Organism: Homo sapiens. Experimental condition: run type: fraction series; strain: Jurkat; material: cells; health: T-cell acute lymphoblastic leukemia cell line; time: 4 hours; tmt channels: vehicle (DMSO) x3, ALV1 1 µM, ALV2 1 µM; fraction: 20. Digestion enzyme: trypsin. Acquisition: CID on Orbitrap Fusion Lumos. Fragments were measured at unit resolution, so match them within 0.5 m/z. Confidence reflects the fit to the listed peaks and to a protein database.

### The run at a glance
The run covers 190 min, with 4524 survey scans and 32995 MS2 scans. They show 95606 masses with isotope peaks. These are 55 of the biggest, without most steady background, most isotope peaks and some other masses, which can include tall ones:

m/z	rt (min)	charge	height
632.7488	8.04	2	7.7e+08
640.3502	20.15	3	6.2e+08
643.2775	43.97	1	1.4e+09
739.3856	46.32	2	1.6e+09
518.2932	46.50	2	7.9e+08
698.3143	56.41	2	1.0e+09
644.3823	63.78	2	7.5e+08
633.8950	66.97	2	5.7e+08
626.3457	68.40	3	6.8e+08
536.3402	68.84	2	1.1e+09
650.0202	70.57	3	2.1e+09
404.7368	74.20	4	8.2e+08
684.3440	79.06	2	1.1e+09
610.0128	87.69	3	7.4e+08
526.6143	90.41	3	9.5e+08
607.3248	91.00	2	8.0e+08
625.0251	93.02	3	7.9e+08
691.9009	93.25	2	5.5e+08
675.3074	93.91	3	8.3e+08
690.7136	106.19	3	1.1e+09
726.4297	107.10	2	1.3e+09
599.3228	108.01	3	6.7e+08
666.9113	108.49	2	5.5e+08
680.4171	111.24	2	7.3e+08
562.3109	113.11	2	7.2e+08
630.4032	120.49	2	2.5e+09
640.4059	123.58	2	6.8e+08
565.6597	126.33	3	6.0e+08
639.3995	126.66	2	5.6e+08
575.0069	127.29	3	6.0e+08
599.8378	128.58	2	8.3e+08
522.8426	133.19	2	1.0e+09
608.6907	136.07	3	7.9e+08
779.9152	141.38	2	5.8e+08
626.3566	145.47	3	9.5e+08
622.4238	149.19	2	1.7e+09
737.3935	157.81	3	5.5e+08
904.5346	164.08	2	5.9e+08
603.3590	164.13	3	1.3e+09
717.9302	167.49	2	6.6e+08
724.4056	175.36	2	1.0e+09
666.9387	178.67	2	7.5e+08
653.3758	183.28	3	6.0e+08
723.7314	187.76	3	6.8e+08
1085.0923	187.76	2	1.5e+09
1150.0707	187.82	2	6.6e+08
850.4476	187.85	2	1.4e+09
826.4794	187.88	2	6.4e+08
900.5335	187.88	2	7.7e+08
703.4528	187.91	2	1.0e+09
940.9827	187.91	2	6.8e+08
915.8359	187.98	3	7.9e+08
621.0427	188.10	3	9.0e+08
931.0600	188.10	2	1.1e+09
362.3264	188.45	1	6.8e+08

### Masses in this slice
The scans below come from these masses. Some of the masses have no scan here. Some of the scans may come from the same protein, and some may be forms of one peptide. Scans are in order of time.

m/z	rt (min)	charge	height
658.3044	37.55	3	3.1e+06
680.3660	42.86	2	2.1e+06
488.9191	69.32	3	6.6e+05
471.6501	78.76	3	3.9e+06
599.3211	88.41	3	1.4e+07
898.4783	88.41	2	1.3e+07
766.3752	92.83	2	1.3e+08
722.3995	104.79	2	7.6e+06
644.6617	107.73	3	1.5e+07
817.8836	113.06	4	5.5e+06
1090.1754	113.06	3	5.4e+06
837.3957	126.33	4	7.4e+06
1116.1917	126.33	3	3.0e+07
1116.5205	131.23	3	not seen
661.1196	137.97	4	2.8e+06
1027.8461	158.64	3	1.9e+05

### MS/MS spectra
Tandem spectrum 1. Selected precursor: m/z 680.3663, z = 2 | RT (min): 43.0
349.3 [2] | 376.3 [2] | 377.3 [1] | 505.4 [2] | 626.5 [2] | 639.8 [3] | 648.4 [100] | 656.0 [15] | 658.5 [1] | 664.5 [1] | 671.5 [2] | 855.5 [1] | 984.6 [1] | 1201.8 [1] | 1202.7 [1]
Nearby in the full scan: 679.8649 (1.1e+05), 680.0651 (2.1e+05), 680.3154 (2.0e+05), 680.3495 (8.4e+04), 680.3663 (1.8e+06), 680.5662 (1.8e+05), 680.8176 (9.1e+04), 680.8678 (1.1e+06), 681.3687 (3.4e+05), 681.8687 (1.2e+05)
Top candidate: [TMT6plex]-FM[Oxidation]TTEEK[TMT6plex]
Chance of being right: 75%
Alternatives: [TMT6plex]-FDDTFEK[TMT6plex] - 10%; anything else - 15%
The fragments do not clearly separate these candidates.
Source protein: KH homology domain-containing protein 4 (KHDC4, Q7Z7F0), if the peptide is right
Fragment annotation, taking the likeliest candidate:
mz,ion
349.3,a1+
376.3,y1+
505.4,y2+
855.5,b5+
984.6,b6+

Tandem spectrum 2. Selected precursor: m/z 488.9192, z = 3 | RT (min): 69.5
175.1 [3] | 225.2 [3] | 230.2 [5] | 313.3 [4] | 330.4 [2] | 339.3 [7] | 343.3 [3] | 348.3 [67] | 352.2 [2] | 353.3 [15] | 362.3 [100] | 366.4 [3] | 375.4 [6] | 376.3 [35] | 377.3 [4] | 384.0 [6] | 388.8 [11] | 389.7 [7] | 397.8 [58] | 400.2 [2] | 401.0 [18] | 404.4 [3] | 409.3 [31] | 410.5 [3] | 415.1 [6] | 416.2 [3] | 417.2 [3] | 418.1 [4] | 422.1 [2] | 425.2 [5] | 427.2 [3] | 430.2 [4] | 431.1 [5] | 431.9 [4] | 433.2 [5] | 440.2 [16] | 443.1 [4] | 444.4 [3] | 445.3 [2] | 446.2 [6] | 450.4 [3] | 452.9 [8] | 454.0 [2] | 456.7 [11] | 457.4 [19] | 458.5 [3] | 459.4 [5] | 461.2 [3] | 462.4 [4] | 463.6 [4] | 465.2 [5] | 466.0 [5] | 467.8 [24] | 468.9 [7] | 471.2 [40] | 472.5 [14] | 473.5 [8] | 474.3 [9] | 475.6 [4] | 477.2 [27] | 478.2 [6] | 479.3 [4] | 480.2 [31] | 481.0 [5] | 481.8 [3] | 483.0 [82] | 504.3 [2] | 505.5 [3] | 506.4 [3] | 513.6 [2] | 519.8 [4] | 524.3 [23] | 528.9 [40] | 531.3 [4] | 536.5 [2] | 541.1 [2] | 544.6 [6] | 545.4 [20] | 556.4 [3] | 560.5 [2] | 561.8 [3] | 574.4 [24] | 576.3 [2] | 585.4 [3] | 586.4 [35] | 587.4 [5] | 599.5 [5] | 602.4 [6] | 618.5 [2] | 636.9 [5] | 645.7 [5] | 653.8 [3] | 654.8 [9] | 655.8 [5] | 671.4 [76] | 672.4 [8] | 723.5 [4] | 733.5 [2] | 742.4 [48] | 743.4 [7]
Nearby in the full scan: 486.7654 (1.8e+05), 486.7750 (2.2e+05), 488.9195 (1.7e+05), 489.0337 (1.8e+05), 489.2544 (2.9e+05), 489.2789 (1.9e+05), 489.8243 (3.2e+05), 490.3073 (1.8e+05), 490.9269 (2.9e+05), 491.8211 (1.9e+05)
Top candidate: [TMT6plex]-LQDHAFDFSR
Chance of being right: 99%
Source protein: Leucine-rich repeats and immunoglobulin-like domains protein 2 (LRIG2, O94898)
Fragment annotation:
mz,ion
343.3,b1+
362.3,b4++
388.8,b5-H2O++
397.8,b5++
409.3,y3+
440.2,y7++
471.2,b6++ or b2+
483.0,precursor-H2O+++
524.3,y4+
528.9,b7++
586.4,b3+
587.4,b3+ isotope
671.4,y5+
672.4,y5+ isotope
723.5,b4+
742.4,y6+
743.4,y6+ isotope

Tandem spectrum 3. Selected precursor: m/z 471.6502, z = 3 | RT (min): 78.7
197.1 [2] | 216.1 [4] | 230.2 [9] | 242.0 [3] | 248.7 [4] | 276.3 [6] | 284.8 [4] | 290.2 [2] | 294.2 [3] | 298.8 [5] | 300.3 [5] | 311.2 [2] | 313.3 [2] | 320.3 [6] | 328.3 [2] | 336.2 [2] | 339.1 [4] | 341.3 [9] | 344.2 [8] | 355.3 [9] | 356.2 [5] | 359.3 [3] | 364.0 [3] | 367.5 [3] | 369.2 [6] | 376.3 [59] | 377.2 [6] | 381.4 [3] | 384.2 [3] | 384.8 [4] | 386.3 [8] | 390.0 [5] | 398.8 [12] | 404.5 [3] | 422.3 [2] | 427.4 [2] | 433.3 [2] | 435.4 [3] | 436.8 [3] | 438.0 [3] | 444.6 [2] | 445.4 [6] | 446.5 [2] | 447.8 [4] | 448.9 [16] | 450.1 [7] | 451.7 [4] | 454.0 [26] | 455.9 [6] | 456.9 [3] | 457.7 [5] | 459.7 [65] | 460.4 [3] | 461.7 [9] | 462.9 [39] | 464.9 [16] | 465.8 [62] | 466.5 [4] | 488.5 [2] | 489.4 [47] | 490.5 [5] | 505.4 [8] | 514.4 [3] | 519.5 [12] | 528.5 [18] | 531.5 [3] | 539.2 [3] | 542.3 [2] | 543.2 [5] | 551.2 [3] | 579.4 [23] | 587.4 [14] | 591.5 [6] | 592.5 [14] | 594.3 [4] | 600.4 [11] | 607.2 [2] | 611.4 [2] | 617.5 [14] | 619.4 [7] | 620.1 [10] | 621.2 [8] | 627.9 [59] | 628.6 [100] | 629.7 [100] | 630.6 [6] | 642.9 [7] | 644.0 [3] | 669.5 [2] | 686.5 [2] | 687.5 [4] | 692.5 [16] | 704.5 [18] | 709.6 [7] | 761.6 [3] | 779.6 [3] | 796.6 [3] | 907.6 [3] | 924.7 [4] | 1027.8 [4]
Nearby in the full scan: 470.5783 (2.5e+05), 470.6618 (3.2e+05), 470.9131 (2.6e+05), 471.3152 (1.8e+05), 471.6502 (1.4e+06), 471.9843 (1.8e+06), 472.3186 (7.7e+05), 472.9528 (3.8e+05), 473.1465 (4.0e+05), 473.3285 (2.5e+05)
Top candidate: [TMT6plex]-RPLLSQLK[TMT6plex]
Chance of being right: 99%
Source protein: Death-inducer obliterator 1 (DIDO1, Q9BTC0)
Fragment annotation:
mz,ion
355.3,b4++
376.3,y1+
377.2,y1+ isotope
386.3,b1+
398.8,b5++
454.0,b6-H2O++
462.9,b6++
489.4,y2+
490.5,y2+ isotope
519.5,b7++
579.4,b3-NH3+
600.4,y3-NH3+
617.5,y3+
692.5,b4-NH3+
704.5,y4+
709.6,b4+
796.6,b5+
924.7,b6+
1027.8,y7+

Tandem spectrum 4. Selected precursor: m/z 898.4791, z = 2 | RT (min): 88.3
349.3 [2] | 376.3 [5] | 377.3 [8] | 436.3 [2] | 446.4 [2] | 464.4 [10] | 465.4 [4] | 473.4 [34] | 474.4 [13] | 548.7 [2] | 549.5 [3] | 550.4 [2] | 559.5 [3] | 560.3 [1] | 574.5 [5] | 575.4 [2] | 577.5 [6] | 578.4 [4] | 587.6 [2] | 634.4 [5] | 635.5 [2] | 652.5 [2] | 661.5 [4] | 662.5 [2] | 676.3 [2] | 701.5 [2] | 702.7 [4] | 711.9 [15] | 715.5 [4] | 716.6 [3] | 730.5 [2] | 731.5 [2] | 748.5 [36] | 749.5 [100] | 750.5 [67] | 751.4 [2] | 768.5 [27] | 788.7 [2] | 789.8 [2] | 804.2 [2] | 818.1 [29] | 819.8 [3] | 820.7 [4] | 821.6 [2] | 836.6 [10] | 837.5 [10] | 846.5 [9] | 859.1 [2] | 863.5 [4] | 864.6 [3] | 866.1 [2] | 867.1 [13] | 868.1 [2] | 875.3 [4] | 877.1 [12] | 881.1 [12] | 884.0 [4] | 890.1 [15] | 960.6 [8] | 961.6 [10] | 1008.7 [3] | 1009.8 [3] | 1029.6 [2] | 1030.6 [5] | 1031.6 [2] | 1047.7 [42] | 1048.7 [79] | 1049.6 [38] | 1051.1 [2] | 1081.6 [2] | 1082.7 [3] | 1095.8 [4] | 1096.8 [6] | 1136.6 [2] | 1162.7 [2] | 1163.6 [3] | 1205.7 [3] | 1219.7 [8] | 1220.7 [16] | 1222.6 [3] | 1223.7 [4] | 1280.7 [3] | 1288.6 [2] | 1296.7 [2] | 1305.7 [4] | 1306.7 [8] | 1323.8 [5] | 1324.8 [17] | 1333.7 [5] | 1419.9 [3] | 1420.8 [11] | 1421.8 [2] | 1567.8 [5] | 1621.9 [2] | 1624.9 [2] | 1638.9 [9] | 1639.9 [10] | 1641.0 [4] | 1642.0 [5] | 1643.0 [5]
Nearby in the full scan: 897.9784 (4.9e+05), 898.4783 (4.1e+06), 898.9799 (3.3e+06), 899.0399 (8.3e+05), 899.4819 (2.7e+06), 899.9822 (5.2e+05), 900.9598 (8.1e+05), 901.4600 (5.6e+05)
Top candidate: [TMT6plex]-FSIGDSPDSSTPK[TMT6plex]
Chance of being right: 99%
Source protein: G2 and S phase-expressed protein 1 (GTSE1, Q9NYZ3)
Fragment annotation:
mz,ion
349.3,a1+
376.3,y1+
377.3,b1+
446.4,b2-H2O+
464.4,b2+
465.4,b2+ isotope
473.4,y2+
474.4,y2+ isotope
549.5,a3+
559.5,b3-H2O+
574.5,y3+
575.4,y3+ isotope
577.5,b3+
634.4,b4+
635.5,b4+ isotope
661.5,y4+
662.5,y4+ isotope
748.5,y5+
749.5,b5+
836.6,b6+
846.5,y6-NH3+
863.5,y6+
864.6,y6+ isotope
960.6,y7+
1029.6,y8-H2O+
1047.7,y8+
1048.7,b8+
1049.6,b8+ isotope
1162.7,y9+
1219.7,y10+
1222.6,b10+
1305.7,b11-H2O+
1306.7,b11-NH3+
1323.8,b11+
1419.9,y12+
1420.8,b12+
1421.8,b12+ isotope

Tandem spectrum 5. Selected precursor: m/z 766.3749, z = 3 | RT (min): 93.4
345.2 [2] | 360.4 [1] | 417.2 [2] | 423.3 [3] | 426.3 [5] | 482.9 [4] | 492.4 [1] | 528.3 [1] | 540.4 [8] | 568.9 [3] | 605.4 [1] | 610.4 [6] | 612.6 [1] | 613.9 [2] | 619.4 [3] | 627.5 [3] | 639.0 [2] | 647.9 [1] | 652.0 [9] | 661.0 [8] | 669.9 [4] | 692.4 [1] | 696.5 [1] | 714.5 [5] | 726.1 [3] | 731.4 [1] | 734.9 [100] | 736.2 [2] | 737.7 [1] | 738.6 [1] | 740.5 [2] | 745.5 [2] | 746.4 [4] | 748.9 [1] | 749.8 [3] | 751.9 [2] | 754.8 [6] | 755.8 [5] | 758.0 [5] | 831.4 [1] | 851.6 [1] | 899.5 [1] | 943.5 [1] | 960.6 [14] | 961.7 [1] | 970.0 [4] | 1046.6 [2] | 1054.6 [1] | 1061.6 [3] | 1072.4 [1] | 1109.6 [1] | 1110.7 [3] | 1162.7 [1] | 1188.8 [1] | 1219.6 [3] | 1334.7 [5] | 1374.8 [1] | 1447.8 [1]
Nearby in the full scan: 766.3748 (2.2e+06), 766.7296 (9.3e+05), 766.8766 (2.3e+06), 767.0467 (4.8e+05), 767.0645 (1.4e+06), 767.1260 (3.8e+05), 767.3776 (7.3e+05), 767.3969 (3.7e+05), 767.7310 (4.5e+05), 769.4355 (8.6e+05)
Top candidate: unknown

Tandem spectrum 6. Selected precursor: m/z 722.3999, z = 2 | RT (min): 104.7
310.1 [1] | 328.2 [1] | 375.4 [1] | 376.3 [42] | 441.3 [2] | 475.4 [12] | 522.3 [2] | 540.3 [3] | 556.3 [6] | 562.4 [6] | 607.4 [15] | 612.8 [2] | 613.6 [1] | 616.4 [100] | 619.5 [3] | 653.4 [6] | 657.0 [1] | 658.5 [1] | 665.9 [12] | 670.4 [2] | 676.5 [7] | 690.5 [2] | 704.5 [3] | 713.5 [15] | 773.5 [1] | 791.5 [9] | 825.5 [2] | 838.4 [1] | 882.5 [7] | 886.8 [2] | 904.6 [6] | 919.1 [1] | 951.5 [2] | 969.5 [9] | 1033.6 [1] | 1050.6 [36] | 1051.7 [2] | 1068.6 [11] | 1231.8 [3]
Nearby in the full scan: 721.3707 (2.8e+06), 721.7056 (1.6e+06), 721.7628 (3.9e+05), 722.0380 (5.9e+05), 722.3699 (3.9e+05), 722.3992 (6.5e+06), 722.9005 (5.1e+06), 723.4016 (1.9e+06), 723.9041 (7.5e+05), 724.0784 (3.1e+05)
Top candidate: [Acetyl]-AVPTELDGGSVK[TMT6plex]
Chance of being right: 99%
Source protein: RNA 5'-monophosphate methyltransferase (BCDIN3D, Q7Z5W3)
Fragment annotation:
mz,ion
376.3,y1+
475.4,y2+
522.3,b5-H2O+
540.3,b5+
562.4,y3+
607.4,y10-H2O++
616.4,y10++
619.5,y4+
653.4,b6+
665.9,y11++
676.5,y5+
713.5,precursor-H2O++
773.5,y6-H2O+
791.5,y6+
825.5,b8+
882.5,b9+
904.6,y7+
951.5,b10-H2O+
969.5,b10+
1050.6,b11-H2O+
1051.7,b11-H2O+ isotope
1068.6,b11+
1231.8,y10+

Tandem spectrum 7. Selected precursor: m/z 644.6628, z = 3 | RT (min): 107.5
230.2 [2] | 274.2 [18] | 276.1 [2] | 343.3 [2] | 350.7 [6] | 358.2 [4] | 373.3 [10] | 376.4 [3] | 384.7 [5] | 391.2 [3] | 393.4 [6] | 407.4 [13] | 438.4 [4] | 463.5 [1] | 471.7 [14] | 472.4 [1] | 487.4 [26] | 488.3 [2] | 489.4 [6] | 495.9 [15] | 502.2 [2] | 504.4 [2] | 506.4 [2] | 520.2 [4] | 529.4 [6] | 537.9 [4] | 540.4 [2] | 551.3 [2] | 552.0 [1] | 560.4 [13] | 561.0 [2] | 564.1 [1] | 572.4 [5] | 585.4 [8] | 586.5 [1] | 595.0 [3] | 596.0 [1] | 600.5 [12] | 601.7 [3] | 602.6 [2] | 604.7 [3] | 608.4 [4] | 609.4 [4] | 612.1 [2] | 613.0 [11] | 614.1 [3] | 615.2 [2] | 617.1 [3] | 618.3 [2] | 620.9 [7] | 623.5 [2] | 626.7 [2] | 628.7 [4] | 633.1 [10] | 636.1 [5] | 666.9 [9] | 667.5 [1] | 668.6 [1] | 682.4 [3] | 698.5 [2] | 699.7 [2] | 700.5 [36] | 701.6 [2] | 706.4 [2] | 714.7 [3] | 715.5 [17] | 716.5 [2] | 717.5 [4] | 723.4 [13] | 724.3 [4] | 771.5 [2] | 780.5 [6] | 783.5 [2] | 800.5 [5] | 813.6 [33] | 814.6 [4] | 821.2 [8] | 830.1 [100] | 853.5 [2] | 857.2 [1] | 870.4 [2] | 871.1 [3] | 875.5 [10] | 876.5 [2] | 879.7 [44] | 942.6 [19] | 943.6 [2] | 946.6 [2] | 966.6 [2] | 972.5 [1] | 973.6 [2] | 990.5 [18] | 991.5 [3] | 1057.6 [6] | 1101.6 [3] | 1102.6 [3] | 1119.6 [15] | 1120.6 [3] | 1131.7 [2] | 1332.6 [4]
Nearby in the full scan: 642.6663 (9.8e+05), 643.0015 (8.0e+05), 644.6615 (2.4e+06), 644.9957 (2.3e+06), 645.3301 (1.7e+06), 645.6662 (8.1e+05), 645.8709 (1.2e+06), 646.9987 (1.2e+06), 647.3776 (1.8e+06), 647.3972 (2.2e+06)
Top candidate: [TMT6plex]-QLNDIEDC[Carbamidomethyl]DLNVVR
Chance of being right: 99%
Source protein: Proto-oncogene c-Rel (REL, Q04864)
Fragment annotation:
mz,ion
274.2,y2+
373.3,y3+
407.4,b5++
438.4,y7++
487.4,y4+
488.3,y4+ isotope
495.9,y8++
529.4,b7++
560.4,y9++
585.4,b3+
586.5,b3+ isotope
600.5,y5+
609.4,b8++
617.1,y10++
666.9,b9++
700.5,b4+
701.6,b4+ isotope
715.5,y6+
716.5,y6+ isotope
723.4,b10++
780.5,b11++
813.6,b5+
814.6,b5+ isotope
830.1,b12++
875.5,y7+
876.5,y7+ isotope
879.7,b13++
942.6,b6+
943.6,b6+ isotope
990.5,y8+
991.5,y8+ isotope
1057.6,b7+
1101.6,y9-H2O+
1119.6,y9+
1120.6,y9+ isotope
1332.6,b9+

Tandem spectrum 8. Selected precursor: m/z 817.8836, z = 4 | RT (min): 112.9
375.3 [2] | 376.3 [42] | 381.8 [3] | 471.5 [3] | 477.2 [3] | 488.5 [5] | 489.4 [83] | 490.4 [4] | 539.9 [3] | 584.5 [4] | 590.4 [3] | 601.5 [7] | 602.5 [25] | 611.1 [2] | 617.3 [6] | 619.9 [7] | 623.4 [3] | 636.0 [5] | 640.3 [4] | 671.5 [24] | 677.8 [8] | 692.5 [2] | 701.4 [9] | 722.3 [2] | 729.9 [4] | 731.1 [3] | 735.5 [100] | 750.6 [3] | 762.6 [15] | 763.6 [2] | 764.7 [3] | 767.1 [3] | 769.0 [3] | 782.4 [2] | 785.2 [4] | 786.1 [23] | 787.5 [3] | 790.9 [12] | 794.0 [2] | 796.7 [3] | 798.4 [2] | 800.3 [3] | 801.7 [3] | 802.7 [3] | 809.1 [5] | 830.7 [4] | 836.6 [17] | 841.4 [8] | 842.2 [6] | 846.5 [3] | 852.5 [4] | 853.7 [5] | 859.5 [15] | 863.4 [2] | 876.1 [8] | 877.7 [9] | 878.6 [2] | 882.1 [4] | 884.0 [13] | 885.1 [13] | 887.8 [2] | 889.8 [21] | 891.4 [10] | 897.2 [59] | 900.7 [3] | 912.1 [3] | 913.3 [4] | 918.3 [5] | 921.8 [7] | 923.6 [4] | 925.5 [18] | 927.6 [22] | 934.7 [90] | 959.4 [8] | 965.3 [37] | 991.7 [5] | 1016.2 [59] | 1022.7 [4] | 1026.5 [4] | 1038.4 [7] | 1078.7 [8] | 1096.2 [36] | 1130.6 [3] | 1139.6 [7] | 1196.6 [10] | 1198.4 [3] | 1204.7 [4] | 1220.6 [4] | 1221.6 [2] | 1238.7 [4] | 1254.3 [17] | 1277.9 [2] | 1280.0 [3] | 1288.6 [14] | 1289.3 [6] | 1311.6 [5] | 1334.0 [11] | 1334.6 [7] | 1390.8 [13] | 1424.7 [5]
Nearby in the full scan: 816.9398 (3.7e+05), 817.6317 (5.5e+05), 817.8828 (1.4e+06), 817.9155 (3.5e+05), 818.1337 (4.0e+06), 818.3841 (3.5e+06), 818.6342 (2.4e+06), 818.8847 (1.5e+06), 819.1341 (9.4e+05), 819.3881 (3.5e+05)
Top candidate: [TMT6plex]-C[Carbamidomethyl]IGPGC[Carbamidomethyl]C[Carbamidomethyl]HVAQPDSVYC[Carbamidomethyl]SNDC[Carbamidomethyl]ILK[TMT6plex]
Chance of being right: 99%
Source protein: Death-inducer obliterator 1 (DIDO1, Q9BTC0)
Fragment annotation:
mz,ion
376.3,y1+
489.4,y2+
490.4,y2+ isotope
602.5,y3+
671.5,b10++
701.4,y9++
735.5,b11++
762.6,y4+
763.6,y4+ isotope
859.5,y5-H2O+
876.1,b14-H2O++
877.7,y5+
878.6,y5+ isotope
885.1,b14++
900.7,y13++
925.5,b15-H2O++
934.7,b15++
1016.2,b16++
1078.7,y7+
1096.2,b17++
1139.6,b18++
1196.6,b19++
1220.6,y8-H2O+
1238.7,y8+
1254.3,b20++
1334.0,b21++
1390.8,b22++

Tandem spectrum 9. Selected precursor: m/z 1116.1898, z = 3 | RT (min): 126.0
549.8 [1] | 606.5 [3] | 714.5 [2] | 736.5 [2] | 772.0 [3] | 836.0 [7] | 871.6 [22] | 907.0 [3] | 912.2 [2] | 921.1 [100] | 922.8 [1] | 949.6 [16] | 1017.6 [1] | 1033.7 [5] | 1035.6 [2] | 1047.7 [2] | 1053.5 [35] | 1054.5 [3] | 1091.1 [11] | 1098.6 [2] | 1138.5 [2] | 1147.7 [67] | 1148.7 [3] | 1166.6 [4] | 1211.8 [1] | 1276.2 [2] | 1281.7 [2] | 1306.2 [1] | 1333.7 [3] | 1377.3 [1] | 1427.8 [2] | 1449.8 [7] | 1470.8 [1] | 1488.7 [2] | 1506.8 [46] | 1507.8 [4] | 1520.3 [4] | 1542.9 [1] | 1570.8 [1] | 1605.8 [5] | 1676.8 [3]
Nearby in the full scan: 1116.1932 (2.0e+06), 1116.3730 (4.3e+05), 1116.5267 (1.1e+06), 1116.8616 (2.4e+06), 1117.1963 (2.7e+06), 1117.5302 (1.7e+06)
Top candidate: [TMT6plex]-YTELPHGAISEDQAVGPADIPC[Carbamidomethyl]DSTGQTST
Chance of being right: 99%
Source protein: dCTP pyrophosphatase 1 (DCTPP1, Q9H773)
Fragment annotation:
mz,ion
736.5,b4+
772.0,b12++
836.0,b13++
871.6,b14++
921.1,b15++
949.6,b16++
1033.7,b18++
1035.6,y10-H2O+
1053.5,y10+
1054.5,y10+ isotope
1091.1,b19++
1098.6,b8+
1147.7,b20++
1166.6,y11+
1211.8,b9+
1276.2,b22++
1281.7,y12+
1333.7,b23++
1449.8,y14+
1506.8,y15+
1507.8,y15+ isotope
1520.3,b27++
1542.9,b12+
1605.8,y16+
1676.8,y17+

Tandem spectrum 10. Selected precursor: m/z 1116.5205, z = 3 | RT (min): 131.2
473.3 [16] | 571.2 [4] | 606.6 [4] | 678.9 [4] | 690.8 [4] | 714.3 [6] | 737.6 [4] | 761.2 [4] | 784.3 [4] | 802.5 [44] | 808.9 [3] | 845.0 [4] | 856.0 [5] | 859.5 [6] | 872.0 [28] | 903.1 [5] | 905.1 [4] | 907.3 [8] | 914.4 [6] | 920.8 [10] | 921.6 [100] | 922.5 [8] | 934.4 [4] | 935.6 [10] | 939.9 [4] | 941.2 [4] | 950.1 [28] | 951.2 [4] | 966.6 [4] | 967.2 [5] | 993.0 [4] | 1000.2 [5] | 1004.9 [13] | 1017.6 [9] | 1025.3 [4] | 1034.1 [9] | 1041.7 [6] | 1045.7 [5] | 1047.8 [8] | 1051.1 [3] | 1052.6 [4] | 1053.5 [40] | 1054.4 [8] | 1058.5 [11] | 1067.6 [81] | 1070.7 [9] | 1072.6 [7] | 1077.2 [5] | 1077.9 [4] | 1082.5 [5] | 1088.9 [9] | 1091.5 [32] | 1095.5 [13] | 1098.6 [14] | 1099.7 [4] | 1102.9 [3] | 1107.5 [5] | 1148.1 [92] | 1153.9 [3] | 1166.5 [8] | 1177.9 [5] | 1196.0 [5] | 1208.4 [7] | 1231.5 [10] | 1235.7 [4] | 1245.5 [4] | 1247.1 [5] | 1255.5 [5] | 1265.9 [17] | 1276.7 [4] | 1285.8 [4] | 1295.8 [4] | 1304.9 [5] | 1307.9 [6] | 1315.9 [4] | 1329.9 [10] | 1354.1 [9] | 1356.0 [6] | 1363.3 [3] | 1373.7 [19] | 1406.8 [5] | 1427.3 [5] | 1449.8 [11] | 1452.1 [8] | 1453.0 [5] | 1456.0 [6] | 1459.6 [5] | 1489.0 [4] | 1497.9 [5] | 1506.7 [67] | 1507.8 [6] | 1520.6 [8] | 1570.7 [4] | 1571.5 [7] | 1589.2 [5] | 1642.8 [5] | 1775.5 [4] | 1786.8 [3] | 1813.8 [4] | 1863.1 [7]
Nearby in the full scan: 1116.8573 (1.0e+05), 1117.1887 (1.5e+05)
Relative to scan 9, this peptide measures about 0.99 Da heavier. Shared peaks include scan 9's b18++, b19++, b20++, b27++, y10+, y11+, y14+ and y15+.
Top candidate: [TMT6plex]-YTELPHGAISEDQ[Deamidated]AVGPADIPC[Carbamidomethyl]DSTGQTST
Chance of being right: 85%
Alternatives: anything else - 15%
Source protein: dCTP pyrophosphatase 1 (DCTPP1, Q9H773)
Fragment annotation:
mz,ion
872.0,b14++
921.6,b15++
950.1,b16++
1034.1,b18++
1053.5,y10+
1054.4,y10+ isotope
1070.7,a8+
1091.5,b19++
1098.6,b8+
1099.7,b8+ isotope
1148.1,b20++
1166.5,y11+
1276.7,b22++
1354.1,y27-H2O++
1363.3,y27++
1449.8,y14+
1506.7,y15+
1507.8,y15+ isotope
1520.6,b27++
1571.5,b28++

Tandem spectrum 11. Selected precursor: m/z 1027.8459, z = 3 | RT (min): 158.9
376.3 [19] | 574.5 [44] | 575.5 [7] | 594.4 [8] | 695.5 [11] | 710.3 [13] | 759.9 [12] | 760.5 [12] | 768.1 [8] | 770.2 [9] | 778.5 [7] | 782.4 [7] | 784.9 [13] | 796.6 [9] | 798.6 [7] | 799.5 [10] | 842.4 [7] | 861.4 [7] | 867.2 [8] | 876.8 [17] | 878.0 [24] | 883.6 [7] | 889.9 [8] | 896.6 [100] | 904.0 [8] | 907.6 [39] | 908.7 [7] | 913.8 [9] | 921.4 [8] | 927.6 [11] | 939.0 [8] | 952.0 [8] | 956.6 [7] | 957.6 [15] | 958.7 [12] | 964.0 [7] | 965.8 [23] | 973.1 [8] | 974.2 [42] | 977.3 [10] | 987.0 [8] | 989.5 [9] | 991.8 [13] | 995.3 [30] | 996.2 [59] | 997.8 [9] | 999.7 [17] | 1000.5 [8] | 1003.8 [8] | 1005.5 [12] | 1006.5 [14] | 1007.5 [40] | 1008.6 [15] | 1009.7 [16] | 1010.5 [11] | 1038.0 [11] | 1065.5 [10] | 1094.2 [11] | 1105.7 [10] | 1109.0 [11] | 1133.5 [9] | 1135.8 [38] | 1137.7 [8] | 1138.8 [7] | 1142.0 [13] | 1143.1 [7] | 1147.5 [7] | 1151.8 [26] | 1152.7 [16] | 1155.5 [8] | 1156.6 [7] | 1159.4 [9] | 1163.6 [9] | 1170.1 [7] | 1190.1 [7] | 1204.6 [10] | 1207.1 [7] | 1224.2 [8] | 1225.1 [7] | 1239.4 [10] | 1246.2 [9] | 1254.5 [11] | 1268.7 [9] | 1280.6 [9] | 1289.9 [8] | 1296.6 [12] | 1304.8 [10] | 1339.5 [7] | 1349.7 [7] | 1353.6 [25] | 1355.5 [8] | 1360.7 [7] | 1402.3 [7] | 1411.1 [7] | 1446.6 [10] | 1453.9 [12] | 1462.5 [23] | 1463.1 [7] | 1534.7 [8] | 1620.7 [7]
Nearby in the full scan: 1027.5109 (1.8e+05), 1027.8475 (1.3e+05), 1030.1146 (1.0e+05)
Top candidate: no confident match

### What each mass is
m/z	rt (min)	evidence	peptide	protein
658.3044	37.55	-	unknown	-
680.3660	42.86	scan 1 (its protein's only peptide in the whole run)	[TMT6plex]-FM[Oxidation]TTEEK[TMT6plex] (uncertain)	KHDC4, if the peptide is right (rests on one peptide)
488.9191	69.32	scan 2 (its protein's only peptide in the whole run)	[TMT6plex]-LQDHAFDFSR	LRIG2 (rests on one peptide)
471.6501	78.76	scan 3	[TMT6plex]-RPLLSQLK[TMT6plex]	DIDO1
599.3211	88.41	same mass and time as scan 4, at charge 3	[TMT6plex]-FSIGDSPDSSTPK[TMT6plex]	GTSE1
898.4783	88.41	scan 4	[TMT6plex]-FSIGDSPDSSTPK[TMT6plex]	GTSE1
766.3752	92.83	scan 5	unknown	-
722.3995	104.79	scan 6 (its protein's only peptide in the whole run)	[Acetyl]-AVPTELDGGSVK[TMT6plex]	BCDIN3D (rests on one peptide)
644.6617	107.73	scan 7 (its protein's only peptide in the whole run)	[TMT6plex]-QLNDIEDC[Carbamidomethyl]DLNVVR	REL (rests on one peptide)
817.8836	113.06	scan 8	[TMT6plex]-C[Carbamidomethyl]IGPGC[Carbamidomethyl]C[Carbamidomethyl]HVAQPDSVYC[Carbamidomethyl]SNDC[Carbamidomethyl]ILK[TMT6plex]	DIDO1
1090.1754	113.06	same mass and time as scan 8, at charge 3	[TMT6plex]-C[Carbamidomethyl]IGPGC[Carbamidomethyl]C[Carbamidomethyl]HVAQPDSVYC[Carbamidomethyl]SNDC[Carbamidomethyl]ILK[TMT6plex]	DIDO1
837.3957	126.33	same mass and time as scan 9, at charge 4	[TMT6plex]-YTELPHGAISEDQAVGPADIPC[Carbamidomethyl]DSTGQTST	DCTPP1
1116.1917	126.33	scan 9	[TMT6plex]-YTELPHGAISEDQAVGPADIPC[Carbamidomethyl]DSTGQTST	DCTPP1
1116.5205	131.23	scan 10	[TMT6plex]-YTELPHGAISEDQ[Deamidated]AVGPADIPC[Carbamidomethyl]DSTGQTST	DCTPP1
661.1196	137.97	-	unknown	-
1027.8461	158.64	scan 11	unknown	-

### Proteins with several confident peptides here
- Scans 3 and 8: 2 peptides of Death-inducer obliterator 1 (DIDO1, Q9BTC0). These scans cover residues 397-420 and 1894-1901 of its 2240 residues.